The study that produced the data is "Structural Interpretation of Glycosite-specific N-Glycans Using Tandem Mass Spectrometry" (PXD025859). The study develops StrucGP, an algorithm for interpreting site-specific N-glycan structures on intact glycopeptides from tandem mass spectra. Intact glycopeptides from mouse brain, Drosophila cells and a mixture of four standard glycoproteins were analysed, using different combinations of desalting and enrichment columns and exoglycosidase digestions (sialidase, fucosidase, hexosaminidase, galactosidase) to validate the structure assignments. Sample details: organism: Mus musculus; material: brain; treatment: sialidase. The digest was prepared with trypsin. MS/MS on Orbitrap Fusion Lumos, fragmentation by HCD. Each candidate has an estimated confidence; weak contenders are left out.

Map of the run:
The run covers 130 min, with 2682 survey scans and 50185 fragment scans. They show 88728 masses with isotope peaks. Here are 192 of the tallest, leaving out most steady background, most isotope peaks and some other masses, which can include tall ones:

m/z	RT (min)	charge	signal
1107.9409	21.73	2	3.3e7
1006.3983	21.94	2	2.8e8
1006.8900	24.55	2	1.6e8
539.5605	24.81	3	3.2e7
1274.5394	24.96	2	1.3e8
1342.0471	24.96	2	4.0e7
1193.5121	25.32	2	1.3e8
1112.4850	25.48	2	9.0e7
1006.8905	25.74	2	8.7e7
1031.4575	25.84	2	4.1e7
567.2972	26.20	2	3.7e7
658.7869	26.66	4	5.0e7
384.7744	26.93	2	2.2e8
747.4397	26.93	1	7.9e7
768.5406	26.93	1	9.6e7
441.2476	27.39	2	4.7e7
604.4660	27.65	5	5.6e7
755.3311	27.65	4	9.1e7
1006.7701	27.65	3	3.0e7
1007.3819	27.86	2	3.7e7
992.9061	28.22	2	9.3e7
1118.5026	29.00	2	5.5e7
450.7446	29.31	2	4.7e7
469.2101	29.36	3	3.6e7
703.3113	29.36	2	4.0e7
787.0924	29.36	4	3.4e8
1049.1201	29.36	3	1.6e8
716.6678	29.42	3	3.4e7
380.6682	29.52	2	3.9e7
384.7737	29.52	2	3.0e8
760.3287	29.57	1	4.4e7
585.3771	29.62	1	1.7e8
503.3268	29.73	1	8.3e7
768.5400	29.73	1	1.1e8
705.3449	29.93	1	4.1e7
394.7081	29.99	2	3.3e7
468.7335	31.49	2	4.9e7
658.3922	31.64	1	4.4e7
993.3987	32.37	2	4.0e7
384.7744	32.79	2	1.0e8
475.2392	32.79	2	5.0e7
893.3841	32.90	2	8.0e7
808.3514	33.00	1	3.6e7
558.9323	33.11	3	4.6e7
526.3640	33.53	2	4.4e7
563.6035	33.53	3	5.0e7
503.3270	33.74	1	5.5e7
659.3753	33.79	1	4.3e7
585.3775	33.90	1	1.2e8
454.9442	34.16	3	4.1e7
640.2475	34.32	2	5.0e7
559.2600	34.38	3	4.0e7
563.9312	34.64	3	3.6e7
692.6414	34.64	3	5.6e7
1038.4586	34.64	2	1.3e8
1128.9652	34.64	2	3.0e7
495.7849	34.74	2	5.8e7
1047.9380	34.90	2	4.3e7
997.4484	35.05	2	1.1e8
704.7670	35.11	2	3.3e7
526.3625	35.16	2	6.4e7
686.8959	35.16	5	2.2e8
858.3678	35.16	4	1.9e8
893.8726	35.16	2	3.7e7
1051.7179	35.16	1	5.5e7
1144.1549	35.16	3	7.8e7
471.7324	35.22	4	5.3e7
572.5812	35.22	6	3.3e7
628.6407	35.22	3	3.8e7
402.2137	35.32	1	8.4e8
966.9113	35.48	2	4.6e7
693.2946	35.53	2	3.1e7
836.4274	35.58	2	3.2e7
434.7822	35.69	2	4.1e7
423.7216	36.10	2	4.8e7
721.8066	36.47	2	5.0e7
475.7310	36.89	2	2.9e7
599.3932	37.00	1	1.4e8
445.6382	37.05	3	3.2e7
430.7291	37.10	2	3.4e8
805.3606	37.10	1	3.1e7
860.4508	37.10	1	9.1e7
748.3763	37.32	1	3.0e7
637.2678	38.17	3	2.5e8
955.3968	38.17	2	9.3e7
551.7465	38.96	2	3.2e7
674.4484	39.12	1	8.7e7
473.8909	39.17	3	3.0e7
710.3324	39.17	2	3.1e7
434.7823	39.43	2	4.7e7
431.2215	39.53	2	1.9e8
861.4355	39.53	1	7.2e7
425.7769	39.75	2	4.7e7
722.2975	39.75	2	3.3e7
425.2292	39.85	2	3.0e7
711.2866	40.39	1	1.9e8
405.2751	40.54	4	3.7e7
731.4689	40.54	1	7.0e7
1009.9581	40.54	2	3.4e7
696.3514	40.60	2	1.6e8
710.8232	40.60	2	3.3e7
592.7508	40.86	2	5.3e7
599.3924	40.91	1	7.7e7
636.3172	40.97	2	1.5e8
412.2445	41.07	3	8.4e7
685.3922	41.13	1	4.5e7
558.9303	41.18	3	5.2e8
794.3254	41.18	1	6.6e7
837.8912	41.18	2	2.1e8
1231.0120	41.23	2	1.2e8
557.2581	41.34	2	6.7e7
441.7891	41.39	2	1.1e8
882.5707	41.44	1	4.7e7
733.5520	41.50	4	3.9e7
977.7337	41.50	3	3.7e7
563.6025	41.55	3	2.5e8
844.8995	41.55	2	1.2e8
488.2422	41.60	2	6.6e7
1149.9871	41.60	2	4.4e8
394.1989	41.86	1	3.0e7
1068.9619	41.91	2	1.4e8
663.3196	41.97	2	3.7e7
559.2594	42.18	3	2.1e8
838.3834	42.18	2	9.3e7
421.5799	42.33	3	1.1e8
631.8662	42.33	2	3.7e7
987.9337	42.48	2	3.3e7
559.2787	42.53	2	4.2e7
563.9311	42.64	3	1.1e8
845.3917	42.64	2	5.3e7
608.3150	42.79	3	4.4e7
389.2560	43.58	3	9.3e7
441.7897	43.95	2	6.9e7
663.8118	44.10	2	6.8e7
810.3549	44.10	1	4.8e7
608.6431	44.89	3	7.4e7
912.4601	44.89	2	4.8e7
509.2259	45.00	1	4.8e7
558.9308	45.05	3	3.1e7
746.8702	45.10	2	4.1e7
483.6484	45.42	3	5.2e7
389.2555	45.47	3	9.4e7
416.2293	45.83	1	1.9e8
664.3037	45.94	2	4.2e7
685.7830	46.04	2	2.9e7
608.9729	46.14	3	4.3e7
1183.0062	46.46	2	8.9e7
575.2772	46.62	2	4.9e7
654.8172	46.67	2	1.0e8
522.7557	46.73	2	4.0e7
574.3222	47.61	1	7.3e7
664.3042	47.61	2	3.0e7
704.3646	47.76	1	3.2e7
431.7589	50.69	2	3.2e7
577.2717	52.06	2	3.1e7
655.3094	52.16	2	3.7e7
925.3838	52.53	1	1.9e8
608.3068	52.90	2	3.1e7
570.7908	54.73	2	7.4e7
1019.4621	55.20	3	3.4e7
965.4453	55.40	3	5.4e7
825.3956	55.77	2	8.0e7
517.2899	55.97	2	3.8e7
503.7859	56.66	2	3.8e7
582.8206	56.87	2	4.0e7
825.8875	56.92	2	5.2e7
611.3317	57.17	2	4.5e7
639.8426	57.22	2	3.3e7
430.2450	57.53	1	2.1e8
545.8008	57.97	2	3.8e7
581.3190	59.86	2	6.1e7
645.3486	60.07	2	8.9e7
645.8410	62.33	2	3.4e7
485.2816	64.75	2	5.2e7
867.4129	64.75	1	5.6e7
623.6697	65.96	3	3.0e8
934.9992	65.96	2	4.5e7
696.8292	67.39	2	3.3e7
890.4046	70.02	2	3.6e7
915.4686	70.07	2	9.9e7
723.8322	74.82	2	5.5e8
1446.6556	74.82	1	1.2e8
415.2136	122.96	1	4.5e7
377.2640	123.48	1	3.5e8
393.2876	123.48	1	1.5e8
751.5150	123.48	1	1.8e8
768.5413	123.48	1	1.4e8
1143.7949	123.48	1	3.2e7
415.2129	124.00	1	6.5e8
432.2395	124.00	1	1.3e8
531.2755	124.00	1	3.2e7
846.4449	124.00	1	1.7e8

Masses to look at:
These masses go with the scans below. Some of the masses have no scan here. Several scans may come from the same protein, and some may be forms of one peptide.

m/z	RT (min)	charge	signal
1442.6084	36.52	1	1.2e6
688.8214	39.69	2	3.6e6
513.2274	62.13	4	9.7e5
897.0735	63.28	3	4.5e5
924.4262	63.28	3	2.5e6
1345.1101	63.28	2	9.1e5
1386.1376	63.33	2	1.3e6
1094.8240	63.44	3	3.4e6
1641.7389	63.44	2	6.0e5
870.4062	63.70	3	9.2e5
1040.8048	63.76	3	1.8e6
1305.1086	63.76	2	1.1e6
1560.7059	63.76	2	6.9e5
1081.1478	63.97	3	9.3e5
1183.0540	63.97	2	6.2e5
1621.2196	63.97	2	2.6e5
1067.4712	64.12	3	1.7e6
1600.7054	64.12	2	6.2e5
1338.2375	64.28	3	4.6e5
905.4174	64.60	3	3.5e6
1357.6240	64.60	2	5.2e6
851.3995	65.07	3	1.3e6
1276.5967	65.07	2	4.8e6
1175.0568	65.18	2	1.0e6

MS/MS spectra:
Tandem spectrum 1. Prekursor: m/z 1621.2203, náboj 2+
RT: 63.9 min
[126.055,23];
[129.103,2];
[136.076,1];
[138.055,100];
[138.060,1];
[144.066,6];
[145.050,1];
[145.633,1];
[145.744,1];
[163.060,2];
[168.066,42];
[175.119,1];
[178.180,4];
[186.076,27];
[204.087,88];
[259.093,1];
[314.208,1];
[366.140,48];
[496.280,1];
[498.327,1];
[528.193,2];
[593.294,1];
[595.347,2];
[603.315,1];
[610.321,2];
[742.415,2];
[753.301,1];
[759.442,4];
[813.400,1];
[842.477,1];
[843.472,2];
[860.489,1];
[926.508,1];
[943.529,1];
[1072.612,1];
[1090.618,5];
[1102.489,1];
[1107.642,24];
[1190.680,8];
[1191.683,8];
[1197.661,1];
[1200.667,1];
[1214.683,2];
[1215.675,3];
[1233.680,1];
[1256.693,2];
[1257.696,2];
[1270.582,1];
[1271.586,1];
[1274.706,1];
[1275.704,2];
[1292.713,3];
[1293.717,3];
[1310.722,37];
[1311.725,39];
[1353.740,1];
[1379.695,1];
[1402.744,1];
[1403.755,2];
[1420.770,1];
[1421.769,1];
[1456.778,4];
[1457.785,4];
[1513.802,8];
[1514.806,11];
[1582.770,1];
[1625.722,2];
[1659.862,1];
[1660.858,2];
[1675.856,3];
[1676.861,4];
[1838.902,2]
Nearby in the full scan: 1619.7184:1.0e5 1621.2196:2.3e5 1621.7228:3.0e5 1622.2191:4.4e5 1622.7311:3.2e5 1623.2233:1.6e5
Fragment annotation:
  129.103 y1-H2O
  138.055 oxonium HexNAc fragment
  144.066 oxonium HexNAc fragment
  168.066 oxonium HexNAc-2H2O
  186.076 oxonium HexNAc-H2O
  204.087 oxonium HexNAc
  314.208 b3
  366.140 oxonium HexHexNAc
  496.280 y4
  498.327 b5
  528.193 oxonium Hex2HexNAc
  593.294 y5-NH3
  595.347 b6-NH3
  610.321 y5
  742.415 b7-NH3
  759.442 b7
  842.477 b8-H2O
  860.489 b8
  943.529 b9-H2O
  1107.642 Y0
  1310.722 Y1
  1311.725 Y1 M+1
  1456.778 Y1+Fuc
  1457.785 Y1+Fuc M+1
  1513.802 Y2
  1514.806 Y2 M+1
  1659.862 Y2+Fuc
  1660.858 Y2+Fuc M+1
  1675.856 Y3
  1676.861 Y3 M+1
First choice: VLTLAN(+2133.77)FTTK - 90%
From: Thy-1 membrane glycoprotein (Thy1, P01831)

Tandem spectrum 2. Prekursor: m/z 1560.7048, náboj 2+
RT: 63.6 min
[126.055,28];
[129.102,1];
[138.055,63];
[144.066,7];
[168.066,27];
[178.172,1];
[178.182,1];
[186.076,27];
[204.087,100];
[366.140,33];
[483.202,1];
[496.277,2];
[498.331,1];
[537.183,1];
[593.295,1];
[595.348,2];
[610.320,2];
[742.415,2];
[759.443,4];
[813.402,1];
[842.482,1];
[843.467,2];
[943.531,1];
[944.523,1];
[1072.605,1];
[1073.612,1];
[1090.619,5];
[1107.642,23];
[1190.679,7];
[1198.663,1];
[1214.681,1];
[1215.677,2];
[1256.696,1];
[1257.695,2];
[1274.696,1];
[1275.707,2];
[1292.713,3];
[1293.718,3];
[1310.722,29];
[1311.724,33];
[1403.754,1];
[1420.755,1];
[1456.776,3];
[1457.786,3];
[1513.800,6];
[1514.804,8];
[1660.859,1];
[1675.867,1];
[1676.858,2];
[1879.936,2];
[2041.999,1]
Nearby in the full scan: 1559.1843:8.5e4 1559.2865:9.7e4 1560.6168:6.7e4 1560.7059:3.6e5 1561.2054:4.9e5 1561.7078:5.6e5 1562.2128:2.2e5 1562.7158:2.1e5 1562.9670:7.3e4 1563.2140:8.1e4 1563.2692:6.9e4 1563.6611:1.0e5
Fragment annotation:
  129.102 y1-H2O
  138.055 oxonium HexNAc fragment
  144.066 oxonium HexNAc fragment
  168.066 oxonium HexNAc-2H2O
  186.076 oxonium HexNAc-H2O
  204.087 oxonium HexNAc
  366.140 oxonium HexHexNAc
  496.277 y4
  498.331 b5
  593.295 y5-NH3
  595.348 b6-NH3
  610.320 y5
  742.415 b7-NH3
  759.443 b7
  842.482 b8-H2O
  843.467 b8-NH3
  943.531 b9-H2O
  944.523 b9-NH3
  1107.642 Y0
  1310.722 Y1
  1311.724 Y1 M+1
  1456.776 Y1+Fuc
  1457.786 Y1+Fuc M+1
  1513.800 Y2
  1514.804 Y2 M+1
  1675.867 Y3
  1676.858 Y3 M+1
First choice: VLTLAN(+2012.75)FTTK - 90%
From: Thy-1 membrane glycoprotein (Thy1, P01831)

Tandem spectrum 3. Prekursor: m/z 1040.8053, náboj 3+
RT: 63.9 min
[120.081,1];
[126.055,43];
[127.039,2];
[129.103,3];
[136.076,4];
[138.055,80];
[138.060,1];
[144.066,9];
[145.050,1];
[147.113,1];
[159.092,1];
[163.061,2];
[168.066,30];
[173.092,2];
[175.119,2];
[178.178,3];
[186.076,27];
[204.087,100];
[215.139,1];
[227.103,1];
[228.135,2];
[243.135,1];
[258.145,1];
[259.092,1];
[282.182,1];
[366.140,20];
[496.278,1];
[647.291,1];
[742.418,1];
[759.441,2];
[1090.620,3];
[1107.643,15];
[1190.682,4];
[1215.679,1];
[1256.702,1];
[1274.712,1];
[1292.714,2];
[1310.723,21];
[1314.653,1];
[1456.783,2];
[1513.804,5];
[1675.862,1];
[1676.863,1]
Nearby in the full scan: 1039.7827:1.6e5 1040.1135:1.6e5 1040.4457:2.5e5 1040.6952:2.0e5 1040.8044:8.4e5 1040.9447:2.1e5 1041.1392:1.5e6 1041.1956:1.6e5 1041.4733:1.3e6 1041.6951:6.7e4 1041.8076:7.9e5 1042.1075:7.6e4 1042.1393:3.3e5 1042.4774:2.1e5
Fragment annotation:
  120.081 imm(F)
  129.103 y1-H2O
  138.055 oxonium HexNAc fragment
  144.066 oxonium HexNAc fragment
  147.113 y1
  168.066 oxonium HexNAc-2H2O
  186.076 oxonium HexNAc-H2O
  204.087 oxonium HexNAc
  215.139 int. LT
  366.140 oxonium HexHexNAc
  496.278 y4
  742.418 b7-NH3
  759.441 b7
  1107.643 Y0
  1310.723 Y1
  1456.783 Y1+Fuc
  1513.804 Y2
  1675.862 Y3
  1676.863 Y3 M+1
First choice: VLTLAN(+2012.75)FTTK - 90%
From: Thy-1 membrane glycoprotein (Thy1, P01831)

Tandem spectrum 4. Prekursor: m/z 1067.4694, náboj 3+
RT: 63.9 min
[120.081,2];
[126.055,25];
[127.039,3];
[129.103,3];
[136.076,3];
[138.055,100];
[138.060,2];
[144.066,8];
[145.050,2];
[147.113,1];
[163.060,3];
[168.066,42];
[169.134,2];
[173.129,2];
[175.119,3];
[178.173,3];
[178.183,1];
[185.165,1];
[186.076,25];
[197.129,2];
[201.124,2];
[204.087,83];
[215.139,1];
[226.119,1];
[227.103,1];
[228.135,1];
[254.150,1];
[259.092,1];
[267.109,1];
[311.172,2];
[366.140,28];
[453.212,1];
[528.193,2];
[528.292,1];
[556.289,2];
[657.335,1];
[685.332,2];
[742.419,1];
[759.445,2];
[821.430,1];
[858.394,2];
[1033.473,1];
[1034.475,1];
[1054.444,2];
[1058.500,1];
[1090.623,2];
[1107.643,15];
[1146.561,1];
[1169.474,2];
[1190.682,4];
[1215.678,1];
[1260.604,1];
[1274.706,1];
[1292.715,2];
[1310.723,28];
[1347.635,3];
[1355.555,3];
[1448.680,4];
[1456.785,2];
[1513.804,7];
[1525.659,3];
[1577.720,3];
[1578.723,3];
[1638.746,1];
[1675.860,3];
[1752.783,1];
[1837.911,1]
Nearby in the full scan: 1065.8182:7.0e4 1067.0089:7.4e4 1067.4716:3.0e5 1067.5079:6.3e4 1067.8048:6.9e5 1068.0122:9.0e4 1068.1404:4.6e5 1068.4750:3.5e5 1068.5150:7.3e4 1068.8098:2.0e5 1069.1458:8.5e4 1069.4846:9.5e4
Fragment annotation:
  120.081 imm(F)
  129.103 y1-H2O
  138.055 oxonium HexNAc fragment
  144.066 oxonium HexNAc fragment
  147.113 y1
  168.066 oxonium HexNAc-2H2O
  185.165 a2
  186.076 oxonium HexNAc-H2O
  197.129 int. LT-H2O
  204.087 oxonium HexNAc
  215.139 int. LT
  366.140 oxonium HexHexNAc
  528.193 oxonium Hex2HexNAc
  742.419 b7-NH3
  759.445 b7
  1107.643 Y0
  1310.723 Y1
  1456.785 Y1+Fuc
  1513.804 Y2
  1675.860 Y3
  1837.911 Y4
First choice: VLTLAN(+2092.75)FTTK - 90%
From: Thy-1 membrane glycoprotein (Thy1, P01831)

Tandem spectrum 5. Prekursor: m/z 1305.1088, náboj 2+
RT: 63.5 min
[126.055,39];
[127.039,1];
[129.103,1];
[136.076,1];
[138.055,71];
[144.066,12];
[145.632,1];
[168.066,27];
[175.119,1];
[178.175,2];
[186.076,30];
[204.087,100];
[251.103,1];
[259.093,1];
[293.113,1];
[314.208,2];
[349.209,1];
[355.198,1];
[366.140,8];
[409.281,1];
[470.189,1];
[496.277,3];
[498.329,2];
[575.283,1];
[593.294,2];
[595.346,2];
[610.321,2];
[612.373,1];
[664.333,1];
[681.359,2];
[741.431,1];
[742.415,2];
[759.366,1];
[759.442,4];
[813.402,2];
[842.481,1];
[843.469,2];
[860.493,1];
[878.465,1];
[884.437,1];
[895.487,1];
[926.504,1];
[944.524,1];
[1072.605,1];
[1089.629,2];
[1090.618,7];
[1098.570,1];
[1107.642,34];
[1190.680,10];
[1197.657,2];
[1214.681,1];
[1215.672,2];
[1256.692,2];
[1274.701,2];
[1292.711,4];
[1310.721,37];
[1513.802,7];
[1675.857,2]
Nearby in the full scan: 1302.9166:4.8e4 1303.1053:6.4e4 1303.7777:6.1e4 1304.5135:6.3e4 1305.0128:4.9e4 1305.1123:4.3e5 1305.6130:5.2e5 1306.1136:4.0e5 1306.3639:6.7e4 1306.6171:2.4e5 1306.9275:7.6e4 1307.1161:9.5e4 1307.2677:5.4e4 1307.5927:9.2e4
Fragment annotation:
  129.103 y1-H2O
  138.055 oxonium HexNAc fragment
  144.066 oxonium HexNAc fragment
  168.066 oxonium HexNAc-2H2O
  186.076 oxonium HexNAc-H2O
  204.087 oxonium HexNAc
  314.208 b3
  349.209 y3
  366.140 oxonium HexHexNAc
  409.281 b4-H2O
  496.277 y4
  498.329 b5
  593.294 y5-NH3
  595.346 b6-NH3
  610.321 y5
  612.373 b6
  664.333 y6-NH3
  681.359 y6
  741.431 b7-H2O
  742.415 b7-NH3
  759.442 b7
  842.481 b8-H2O
  843.469 b8-NH3
  860.493 b8
  878.465 y8-NH3
  895.487 y8
  1107.642 Y0
  1310.721 Y1
  1513.802 Y2
  1675.857 Y3
First choice: VLTLAN(+1501.56)FTTK - 90%
From: Thy-1 membrane glycoprotein (Thy1, P01831)

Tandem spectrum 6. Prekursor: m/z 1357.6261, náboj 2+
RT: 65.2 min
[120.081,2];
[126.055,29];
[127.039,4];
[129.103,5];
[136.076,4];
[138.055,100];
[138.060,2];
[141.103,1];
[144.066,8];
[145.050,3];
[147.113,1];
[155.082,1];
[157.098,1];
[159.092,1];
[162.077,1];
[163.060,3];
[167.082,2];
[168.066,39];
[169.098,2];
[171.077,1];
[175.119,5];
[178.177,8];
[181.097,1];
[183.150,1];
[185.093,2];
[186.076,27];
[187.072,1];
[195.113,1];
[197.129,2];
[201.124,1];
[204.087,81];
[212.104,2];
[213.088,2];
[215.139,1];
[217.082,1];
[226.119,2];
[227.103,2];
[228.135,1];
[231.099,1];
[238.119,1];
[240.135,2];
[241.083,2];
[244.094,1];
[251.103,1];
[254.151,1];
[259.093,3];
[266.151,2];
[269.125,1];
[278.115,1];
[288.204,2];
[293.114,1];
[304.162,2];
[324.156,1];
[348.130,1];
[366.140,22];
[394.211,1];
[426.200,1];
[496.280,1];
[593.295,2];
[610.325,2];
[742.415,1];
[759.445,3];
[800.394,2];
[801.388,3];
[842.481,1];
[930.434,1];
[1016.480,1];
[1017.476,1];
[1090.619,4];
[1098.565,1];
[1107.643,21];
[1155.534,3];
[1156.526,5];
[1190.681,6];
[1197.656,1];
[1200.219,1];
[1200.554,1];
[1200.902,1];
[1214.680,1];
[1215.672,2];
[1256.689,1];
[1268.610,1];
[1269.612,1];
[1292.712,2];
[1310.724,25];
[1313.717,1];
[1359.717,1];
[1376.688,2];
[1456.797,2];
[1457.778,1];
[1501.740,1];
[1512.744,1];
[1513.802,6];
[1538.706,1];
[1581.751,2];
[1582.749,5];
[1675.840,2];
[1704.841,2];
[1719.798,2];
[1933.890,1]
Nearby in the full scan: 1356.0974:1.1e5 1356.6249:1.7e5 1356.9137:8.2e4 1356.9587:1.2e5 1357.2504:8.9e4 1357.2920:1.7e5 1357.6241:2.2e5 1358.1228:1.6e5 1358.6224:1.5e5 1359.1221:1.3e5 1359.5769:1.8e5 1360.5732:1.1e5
Fragment annotation:
  120.081 imm(F)
  129.103 y1-H2O
  138.055 oxonium HexNAc fragment
  144.066 oxonium HexNAc fragment
  147.113 y1
  168.066 oxonium HexNAc-2H2O
  186.076 oxonium HexNAc-H2O
  197.129 int. LT-H2O
  204.087 oxonium HexNAc
  215.139 int. LT
  366.140 oxonium HexHexNAc
  496.280 y4
  593.295 y5-NH3
  610.325 y5
  742.415 b7-NH3
  759.445 b7
  842.481 b8-H2O
  1107.643 Y0
  1310.724 Y1
  1456.797 Y1+Fuc
  1513.802 Y2
  1675.840 Y3
First choice: VLTLAN(+1606.59)FTTK - 90%
From: Thy-1 membrane glycoprotein (Thy1, P01831)

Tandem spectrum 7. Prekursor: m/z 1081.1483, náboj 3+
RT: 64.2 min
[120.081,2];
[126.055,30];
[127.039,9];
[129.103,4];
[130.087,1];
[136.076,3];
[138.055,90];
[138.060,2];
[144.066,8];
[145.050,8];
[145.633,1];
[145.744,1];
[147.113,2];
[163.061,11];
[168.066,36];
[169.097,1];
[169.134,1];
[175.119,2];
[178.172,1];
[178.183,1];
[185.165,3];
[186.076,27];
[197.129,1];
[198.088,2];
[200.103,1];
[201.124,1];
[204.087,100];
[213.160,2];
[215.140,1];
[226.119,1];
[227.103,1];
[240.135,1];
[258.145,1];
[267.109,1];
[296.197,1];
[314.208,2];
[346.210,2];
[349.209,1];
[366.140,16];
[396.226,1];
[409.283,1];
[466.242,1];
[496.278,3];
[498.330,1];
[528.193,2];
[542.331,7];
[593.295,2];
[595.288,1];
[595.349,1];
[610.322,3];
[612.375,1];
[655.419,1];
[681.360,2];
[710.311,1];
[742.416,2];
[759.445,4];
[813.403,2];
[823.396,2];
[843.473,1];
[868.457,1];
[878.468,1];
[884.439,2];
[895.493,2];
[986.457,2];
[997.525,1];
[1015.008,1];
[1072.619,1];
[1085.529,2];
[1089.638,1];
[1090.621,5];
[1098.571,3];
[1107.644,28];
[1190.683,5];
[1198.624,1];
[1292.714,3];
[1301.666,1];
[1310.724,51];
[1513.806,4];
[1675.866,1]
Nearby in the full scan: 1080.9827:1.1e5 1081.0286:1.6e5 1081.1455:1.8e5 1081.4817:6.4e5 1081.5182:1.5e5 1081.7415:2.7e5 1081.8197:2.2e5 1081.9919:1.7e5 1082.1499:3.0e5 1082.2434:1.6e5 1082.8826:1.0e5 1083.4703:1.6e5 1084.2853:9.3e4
Fragment annotation:
  120.081 imm(F)
  129.103 y1-H2O
  130.087 y1-NH3
  138.055 oxonium HexNAc fragment
  144.066 oxonium HexNAc fragment
  147.113 y1
  168.066 oxonium HexNAc-2H2O
  185.165 a2
  186.076 oxonium HexNAc-H2O
  197.129 int. LT-H2O
  204.087 oxonium HexNAc
  213.160 b2
  215.140 int. LT
  296.197 b3-H2O
  314.208 b3
  349.209 y3
  366.140 oxonium HexHexNAc
  409.283 b4-H2O
  496.278 y4
  498.330 b5
  528.193 oxonium Hex2HexNAc
  593.295 y5-NH3
  595.349 b6-NH3
  610.322 y5
  612.375 b6
  681.360 y6
  742.416 b7-NH3
  759.445 b7
  878.468 y8-NH3
  895.493 y8
  1107.644 Y0
  1310.724 Y1
  1513.806 Y2
  1675.866 Y3
First choice: VLTLANFTTK plus an N-glycan near 2134 Da; its composition is open - 90%
From: Thy-1 membrane glycoprotein (Thy1, P01831)

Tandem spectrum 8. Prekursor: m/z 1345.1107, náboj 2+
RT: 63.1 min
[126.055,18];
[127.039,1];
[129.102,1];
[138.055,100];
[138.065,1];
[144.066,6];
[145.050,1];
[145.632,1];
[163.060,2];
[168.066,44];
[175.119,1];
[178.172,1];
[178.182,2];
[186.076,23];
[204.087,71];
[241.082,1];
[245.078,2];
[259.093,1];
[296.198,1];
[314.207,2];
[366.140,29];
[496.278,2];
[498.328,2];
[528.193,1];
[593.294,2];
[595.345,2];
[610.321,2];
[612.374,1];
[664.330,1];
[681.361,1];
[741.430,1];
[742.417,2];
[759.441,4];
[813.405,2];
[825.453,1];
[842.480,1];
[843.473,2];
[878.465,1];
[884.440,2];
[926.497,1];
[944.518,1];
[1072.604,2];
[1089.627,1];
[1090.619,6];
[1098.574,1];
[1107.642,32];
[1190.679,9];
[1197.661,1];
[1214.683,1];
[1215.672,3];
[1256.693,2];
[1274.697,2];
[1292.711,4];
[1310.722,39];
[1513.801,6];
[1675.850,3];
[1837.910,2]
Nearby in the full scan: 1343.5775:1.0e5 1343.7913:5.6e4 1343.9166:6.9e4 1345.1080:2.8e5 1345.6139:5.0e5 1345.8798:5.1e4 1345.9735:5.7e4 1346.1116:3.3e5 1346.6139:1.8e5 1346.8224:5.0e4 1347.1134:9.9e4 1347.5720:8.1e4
Fragment annotation:
  129.102 y1-H2O
  138.055 oxonium HexNAc fragment
  144.066 oxonium HexNAc fragment
  168.066 oxonium HexNAc-2H2O
  186.076 oxonium HexNAc-H2O
  204.087 oxonium HexNAc
  296.198 b3-H2O
  314.207 b3
  366.140 oxonium HexHexNAc
  496.278 y4
  498.328 b5
  528.193 oxonium Hex2HexNAc
  593.294 y5-NH3
  595.345 b6-NH3
  610.321 y5
  612.374 b6
  664.330 y6-NH3
  681.361 y6
  741.430 b7-H2O
  742.417 b7-NH3
  759.441 b7
  842.480 b8-H2O
  843.473 b8-NH3
  878.465 y8-NH3
  944.518 b9-NH3
  1107.642 Y0
  1310.722 Y1
  1513.801 Y2
  1675.850 Y3
  1837.910 Y4
First choice: VLTLAN(+1581.56)FTTK - 90%
From: Thy-1 membrane glycoprotein (Thy1, P01831)

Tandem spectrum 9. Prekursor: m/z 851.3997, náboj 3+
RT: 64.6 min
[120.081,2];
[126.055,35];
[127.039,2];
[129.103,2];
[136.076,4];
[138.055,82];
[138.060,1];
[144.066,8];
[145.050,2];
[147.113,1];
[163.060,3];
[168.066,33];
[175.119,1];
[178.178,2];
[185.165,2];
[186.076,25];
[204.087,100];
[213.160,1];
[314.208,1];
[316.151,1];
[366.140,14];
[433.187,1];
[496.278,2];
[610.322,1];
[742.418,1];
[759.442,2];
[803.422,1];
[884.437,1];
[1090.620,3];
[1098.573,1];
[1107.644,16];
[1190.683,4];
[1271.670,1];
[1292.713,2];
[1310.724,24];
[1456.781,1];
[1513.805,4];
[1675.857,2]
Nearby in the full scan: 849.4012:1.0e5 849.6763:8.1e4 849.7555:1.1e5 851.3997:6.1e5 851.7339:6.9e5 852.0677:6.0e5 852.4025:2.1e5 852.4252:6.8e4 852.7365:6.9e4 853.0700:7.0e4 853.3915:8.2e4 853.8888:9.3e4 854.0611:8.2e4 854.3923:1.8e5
Fragment annotation:
  120.081 imm(F)
  129.103 y1-H2O
  138.055 oxonium HexNAc fragment
  144.066 oxonium HexNAc fragment
  147.113 y1
  168.066 oxonium HexNAc-2H2O
  185.165 a2
  186.076 oxonium HexNAc-H2O
  204.087 oxonium HexNAc
  213.160 b2
  314.208 b3
  366.140 oxonium HexHexNAc
  496.278 y4
  610.322 y5
  742.418 b7-NH3
  759.442 b7
  1107.644 Y0
  1310.724 Y1
  1456.781 Y1+Fuc
  1513.805 Y2
  1675.857 Y3
First choice: VLTLAN(+1444.53)FTTK - 90%
From: Thy-1 membrane glycoprotein (Thy1, P01831)

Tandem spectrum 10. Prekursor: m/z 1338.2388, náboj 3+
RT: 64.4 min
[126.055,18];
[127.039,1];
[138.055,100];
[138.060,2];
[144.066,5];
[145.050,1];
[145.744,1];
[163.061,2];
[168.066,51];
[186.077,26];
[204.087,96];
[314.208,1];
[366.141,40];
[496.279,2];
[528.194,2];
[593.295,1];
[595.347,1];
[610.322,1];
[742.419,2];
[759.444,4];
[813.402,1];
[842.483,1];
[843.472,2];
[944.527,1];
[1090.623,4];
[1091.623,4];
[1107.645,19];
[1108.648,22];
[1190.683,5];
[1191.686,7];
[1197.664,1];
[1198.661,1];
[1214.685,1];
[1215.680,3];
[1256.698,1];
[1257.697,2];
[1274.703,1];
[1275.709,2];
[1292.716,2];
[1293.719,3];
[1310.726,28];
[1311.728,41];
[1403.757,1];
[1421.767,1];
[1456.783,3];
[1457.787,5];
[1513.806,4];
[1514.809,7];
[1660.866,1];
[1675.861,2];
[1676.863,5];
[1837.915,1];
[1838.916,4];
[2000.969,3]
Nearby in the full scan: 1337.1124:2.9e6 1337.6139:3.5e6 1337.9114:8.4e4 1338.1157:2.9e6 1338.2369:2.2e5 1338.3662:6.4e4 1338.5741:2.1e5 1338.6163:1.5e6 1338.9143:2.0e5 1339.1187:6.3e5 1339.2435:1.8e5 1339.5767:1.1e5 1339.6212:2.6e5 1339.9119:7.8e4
Fragment annotation:
  138.055 oxonium HexNAc fragment
  144.066 oxonium HexNAc fragment
  168.066 oxonium HexNAc-2H2O
  186.077 oxonium HexNAc-H2O
  204.087 oxonium HexNAc
  314.208 b3
  366.141 oxonium HexHexNAc
  496.279 y4
  528.194 oxonium Hex2HexNAc
  593.295 y5-NH3
  595.347 b6-NH3
  610.322 y5
  742.419 b7-NH3
  759.444 b7
  842.483 b8-H2O
  843.472 b8-NH3
  944.527 b9-NH3
  1107.645 Y0
  1108.648 Y0 M+1
  1310.726 Y1
  1311.728 Y1 M+1
  1456.783 Y1+Fuc
  1457.787 Y1+Fuc M+1
  1513.806 Y2
  1514.809 Y2 M+1
  1675.861 Y3
  1837.915 Y4
First choice: VLTLANFTTK, glycosylated (about 2903 Da of glycan, composition uncertain), taking the precursor as the M+2 isotope peak - 90%
From: Thy-1 membrane glycoprotein (Thy1, P01831)

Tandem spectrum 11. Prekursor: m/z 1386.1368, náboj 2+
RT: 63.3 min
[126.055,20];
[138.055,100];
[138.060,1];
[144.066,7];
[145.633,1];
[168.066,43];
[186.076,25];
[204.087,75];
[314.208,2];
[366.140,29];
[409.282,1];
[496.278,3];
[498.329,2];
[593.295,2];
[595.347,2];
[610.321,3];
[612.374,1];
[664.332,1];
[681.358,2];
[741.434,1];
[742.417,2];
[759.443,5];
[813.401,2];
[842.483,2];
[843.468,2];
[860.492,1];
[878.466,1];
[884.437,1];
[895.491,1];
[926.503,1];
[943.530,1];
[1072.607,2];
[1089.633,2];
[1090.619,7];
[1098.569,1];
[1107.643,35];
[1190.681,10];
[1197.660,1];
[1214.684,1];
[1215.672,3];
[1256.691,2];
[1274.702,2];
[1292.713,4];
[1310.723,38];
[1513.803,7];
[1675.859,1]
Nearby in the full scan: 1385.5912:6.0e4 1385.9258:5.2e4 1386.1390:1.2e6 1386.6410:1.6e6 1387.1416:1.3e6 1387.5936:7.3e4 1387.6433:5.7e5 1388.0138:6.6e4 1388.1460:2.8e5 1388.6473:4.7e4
Fragment annotation:
  138.055 oxonium HexNAc fragment
  144.066 oxonium HexNAc fragment
  168.066 oxonium HexNAc-2H2O
  186.076 oxonium HexNAc-H2O
  204.087 oxonium HexNAc
  314.208 b3
  366.140 oxonium HexHexNAc
  409.282 b4-H2O
  496.278 y4
  498.329 b5
  593.295 y5-NH3
  595.347 b6-NH3
  610.321 y5
  612.374 b6
  664.332 y6-NH3
  681.358 y6
  741.434 b7-H2O
  742.417 b7-NH3
  759.443 b7
  842.483 b8-H2O
  843.468 b8-NH3
  860.492 b8
  878.466 y8-NH3
  895.491 y8
  943.530 b9-H2O
  1107.643 Y0
  1310.723 Y1
  1513.803 Y2
  1675.859 Y3
First choice: VLTLAN(+1663.61)FTTK - 90%
From: Thy-1 membrane glycoprotein (Thy1, P01831)

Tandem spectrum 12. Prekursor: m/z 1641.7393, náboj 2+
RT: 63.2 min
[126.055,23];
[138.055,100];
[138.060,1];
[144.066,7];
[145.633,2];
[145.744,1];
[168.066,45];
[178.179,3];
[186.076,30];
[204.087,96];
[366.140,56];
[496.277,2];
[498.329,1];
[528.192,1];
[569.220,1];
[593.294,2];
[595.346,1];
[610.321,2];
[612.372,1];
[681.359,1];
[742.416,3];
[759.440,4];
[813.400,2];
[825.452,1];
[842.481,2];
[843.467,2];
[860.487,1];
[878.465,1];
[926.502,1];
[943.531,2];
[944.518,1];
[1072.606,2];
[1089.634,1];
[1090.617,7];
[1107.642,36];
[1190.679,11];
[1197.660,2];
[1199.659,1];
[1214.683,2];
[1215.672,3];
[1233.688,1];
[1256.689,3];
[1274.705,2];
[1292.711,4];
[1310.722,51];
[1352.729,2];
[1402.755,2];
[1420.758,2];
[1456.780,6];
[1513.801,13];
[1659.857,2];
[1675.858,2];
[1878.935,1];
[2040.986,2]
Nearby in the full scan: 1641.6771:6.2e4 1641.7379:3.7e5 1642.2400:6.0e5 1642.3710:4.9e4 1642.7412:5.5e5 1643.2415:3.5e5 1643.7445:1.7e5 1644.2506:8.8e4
Fragment annotation:
  138.055 oxonium HexNAc fragment
  144.066 oxonium HexNAc fragment
  168.066 oxonium HexNAc-2H2O
  186.076 oxonium HexNAc-H2O
  204.087 oxonium HexNAc
  366.140 oxonium HexHexNAc
  496.277 y4
  498.329 b5
  528.192 oxonium Hex2HexNAc
  593.294 y5-NH3
  595.346 b6-NH3
  610.321 y5
  612.372 b6
  681.359 y6
  742.416 b7-NH3
  759.440 b7
  842.481 b8-H2O
  843.467 b8-NH3
  860.487 b8
  878.465 y8-NH3
  943.531 b9-H2O
  1107.642 Y0
  1310.722 Y1
  1456.780 Y1+Fuc
  1513.801 Y2
  1659.857 Y2+Fuc
  1675.858 Y3
First choice: VLTLANFTTK carrying about 2175 Da of N-glycan of unsettled composition - 90%
From: Thy-1 membrane glycoprotein (Thy1, P01831)

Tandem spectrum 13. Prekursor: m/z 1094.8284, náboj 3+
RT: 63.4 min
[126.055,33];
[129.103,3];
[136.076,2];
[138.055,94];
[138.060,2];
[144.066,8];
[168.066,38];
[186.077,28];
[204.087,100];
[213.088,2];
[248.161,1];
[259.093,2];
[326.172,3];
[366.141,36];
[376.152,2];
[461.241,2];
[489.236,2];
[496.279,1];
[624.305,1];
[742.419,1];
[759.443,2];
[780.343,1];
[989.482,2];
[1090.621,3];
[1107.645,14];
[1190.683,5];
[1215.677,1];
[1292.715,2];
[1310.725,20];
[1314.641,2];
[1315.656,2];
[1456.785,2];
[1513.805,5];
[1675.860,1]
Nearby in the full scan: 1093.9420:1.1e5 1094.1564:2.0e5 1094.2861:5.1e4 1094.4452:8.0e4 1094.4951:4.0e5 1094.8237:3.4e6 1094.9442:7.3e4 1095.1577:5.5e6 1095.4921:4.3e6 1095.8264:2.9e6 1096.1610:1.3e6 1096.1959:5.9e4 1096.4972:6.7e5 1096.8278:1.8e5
Fragment annotation:
  129.103 y1-H2O
  138.055 oxonium HexNAc fragment
  144.066 oxonium HexNAc fragment
  168.066 oxonium HexNAc-2H2O
  186.077 oxonium HexNAc-H2O
  204.087 oxonium HexNAc
  248.161 y2
  366.141 oxonium HexHexNAc
  496.279 y4
  742.419 b7-NH3
  759.443 b7
  1107.645 Y0
  1310.725 Y1
  1456.785 Y1+Fuc
  1513.805 Y2
  1675.860 Y3
First choice: VLTLANFTTK, glycosylated (about 2175 Da of glycan, composition uncertain) - 90%
From: Thy-1 membrane glycoprotein (Thy1, P01831)

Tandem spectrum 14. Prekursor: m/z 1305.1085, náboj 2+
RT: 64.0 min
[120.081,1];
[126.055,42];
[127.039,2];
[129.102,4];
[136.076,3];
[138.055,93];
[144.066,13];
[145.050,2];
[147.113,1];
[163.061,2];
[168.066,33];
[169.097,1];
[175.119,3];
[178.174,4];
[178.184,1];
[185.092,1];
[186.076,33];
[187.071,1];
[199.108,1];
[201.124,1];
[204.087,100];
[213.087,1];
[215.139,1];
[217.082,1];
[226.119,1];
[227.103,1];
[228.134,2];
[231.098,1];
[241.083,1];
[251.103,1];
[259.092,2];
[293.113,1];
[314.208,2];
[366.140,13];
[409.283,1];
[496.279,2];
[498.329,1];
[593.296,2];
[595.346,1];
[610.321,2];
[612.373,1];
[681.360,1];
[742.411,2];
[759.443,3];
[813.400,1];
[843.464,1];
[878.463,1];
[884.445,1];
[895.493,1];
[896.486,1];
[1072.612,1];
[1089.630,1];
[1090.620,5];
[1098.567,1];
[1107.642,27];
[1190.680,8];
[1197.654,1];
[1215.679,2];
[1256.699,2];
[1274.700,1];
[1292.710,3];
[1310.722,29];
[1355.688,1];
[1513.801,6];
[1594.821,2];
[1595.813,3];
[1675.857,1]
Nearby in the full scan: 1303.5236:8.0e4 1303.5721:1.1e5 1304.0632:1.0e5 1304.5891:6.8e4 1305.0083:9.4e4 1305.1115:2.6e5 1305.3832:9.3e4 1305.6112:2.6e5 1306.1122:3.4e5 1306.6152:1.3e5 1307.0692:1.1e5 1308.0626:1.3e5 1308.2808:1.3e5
Fragment annotation:
  120.081 imm(F)
  129.102 y1-H2O
  138.055 oxonium HexNAc fragment
  144.066 oxonium HexNAc fragment
  147.113 y1
  168.066 oxonium HexNAc-2H2O
  186.076 oxonium HexNAc-H2O
  204.087 oxonium HexNAc
  215.139 int. LT
  314.208 b3
  366.140 oxonium HexHexNAc
  409.283 b4-H2O
  496.279 y4
  498.329 b5
  593.296 y5-NH3
  595.346 b6-NH3
  610.321 y5
  612.373 b6
  681.360 y6
  742.411 b7-NH3
  759.443 b7
  843.464 b8-NH3
  878.463 y8-NH3
  895.493 y8
  1107.642 Y0
  1310.722 Y1
  1513.801 Y2
  1675.857 Y3
First choice: VLTLAN(+1501.56)FTTK - 90%
From: Thy-1 membrane glycoprotein (Thy1, P01831)

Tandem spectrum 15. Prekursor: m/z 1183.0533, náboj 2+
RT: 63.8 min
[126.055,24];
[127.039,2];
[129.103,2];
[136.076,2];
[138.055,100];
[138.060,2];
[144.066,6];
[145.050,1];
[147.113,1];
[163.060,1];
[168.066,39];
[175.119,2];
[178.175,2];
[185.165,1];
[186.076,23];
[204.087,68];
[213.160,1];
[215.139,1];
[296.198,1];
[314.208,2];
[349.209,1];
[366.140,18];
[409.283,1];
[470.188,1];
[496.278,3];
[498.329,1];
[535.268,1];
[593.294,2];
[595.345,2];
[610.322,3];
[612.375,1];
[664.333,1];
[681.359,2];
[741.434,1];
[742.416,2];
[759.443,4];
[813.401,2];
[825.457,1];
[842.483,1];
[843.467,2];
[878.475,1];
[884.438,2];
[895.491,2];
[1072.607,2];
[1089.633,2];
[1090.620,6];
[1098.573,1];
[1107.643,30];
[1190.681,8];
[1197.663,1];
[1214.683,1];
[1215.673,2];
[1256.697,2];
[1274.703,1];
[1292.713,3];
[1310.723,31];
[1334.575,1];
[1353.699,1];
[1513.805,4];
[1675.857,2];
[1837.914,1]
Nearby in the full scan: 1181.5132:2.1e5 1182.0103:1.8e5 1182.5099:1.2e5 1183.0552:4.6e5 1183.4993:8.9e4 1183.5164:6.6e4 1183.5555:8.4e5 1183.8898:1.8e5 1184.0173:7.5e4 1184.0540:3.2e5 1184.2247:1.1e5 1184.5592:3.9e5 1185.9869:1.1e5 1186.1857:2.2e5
Fragment annotation:
  129.103 y1-H2O
  138.055 oxonium HexNAc fragment
  144.066 oxonium HexNAc fragment
  147.113 y1
  168.066 oxonium HexNAc-2H2O
  185.165 a2
  186.076 oxonium HexNAc-H2O
  204.087 oxonium HexNAc
  213.160 b2
  215.139 int. LT
  296.198 b3-H2O
  314.208 b3
  349.209 y3
  366.140 oxonium HexHexNAc
  409.283 b4-H2O
  496.278 y4
  498.329 b5
  593.294 y5-NH3
  595.345 b6-NH3
  610.322 y5
  612.375 b6
  664.333 y6-NH3
  681.359 y6
  741.434 b7-H2O
  742.416 b7-NH3
  759.443 b7
  842.483 b8-H2O
  843.467 b8-NH3
  895.491 y8
  1107.643 Y0
  1310.723 Y1
  1513.805 Y2
  1675.857 Y3
  1837.914 Y4
First choice: VLTLAN(+1257.45)FTTK - 90%
From: Thy-1 membrane glycoprotein (Thy1, P01831)

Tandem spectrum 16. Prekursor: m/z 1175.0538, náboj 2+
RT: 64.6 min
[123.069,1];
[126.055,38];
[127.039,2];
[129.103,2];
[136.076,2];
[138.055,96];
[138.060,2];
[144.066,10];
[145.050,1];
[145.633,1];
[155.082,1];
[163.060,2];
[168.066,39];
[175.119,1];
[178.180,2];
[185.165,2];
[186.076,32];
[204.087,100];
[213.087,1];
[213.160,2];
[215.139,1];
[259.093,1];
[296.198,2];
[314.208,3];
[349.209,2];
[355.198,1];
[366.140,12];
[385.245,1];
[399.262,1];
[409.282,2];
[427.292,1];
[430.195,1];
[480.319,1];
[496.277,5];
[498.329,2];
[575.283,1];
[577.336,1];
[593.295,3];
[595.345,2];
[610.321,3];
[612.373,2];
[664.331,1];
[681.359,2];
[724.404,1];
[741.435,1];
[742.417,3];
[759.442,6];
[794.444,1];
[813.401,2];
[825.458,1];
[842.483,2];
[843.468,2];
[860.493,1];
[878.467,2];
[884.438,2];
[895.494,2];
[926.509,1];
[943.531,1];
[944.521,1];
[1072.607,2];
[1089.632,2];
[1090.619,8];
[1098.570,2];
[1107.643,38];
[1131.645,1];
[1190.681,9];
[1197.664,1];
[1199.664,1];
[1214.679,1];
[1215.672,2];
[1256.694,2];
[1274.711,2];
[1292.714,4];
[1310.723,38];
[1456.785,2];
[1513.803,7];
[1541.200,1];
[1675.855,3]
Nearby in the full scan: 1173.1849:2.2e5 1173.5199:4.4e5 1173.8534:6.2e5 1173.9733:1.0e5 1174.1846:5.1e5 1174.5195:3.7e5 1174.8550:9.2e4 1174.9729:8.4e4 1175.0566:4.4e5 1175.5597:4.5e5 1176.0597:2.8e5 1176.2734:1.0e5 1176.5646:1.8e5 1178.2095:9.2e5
Fragment annotation:
  129.103 y1-H2O
  138.055 oxonium HexNAc fragment
  144.066 oxonium HexNAc fragment
  168.066 oxonium HexNAc-2H2O
  185.165 a2
  186.076 oxonium HexNAc-H2O
  204.087 oxonium HexNAc
  213.160 b2
  215.139 int. LT
  296.198 b3-H2O
  314.208 b3
  349.209 y3
  366.140 oxonium HexHexNAc
  399.262 int. LTLA
  409.282 b4-H2O
  427.292 b4
  480.319 b5-H2O
  496.277 y4
  498.329 b5
  593.295 y5-NH3
  595.345 b6-NH3
  610.321 y5
  612.373 b6
  664.331 y6-NH3
  681.359 y6
  741.435 b7-H2O
  742.417 b7-NH3
  759.442 b7
  794.444 y7
  842.483 b8-H2O
  843.468 b8-NH3
  860.493 b8
  878.467 y8-NH3
  895.494 y8
  943.531 b9-H2O
  1107.643 Y0
  1310.723 Y1
  1456.785 Y1+Fuc
  1513.803 Y2
  1675.855 Y3
First choice: VLTLAN(+1241.45)FTTK - 90%
From: Thy-1 membrane glycoprotein (Thy1, P01831)

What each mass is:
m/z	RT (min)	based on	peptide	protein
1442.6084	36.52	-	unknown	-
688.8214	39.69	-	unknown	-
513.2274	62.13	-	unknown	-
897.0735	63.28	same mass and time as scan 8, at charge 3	VLTLAN(+1581.56)FTTK	Thy1
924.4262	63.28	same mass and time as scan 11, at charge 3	VLTLAN(+1663.61)FTTK	Thy1
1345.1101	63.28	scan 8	VLTLAN(+1581.56)FTTK	Thy1
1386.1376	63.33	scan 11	VLTLAN(+1663.61)FTTK	Thy1
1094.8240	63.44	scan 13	VLTLANFTTK with an N-glycan of about 2175 Da, composition not settled	Thy1
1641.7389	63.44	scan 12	VLTLANFTTK, glycosylated (about 2175 Da of glycan, composition uncertain)	Thy1
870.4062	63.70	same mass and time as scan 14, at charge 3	VLTLAN(+1501.56)FTTK	Thy1
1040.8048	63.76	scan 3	VLTLAN(+2012.75)FTTK	Thy1
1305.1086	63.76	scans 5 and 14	VLTLAN(+1501.56)FTTK	Thy1
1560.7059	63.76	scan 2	VLTLAN(+2012.75)FTTK	Thy1
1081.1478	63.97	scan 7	VLTLANFTTK carrying about 2134 Da of N-glycan of unsettled composition	Thy1
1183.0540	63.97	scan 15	VLTLAN(+1257.45)FTTK	Thy1
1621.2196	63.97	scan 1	VLTLAN(+2133.77)FTTK	Thy1
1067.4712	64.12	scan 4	VLTLAN(+2092.75)FTTK	Thy1
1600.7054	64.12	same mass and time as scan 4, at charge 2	VLTLAN(+2092.75)FTTK	Thy1
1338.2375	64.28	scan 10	VLTLANFTTK plus an N-glycan near 2903 Da; its composition is open, taking the precursor as the M+2 isotope peak	Thy1
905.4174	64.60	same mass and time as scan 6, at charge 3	VLTLAN(+1606.59)FTTK	Thy1
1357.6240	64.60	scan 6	VLTLAN(+1606.59)FTTK	Thy1
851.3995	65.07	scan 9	VLTLAN(+1444.53)FTTK	Thy1
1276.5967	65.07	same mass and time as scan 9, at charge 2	VLTLAN(+1444.53)FTTK	Thy1
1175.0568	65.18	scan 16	VLTLAN(+1241.45)FTTK	Thy1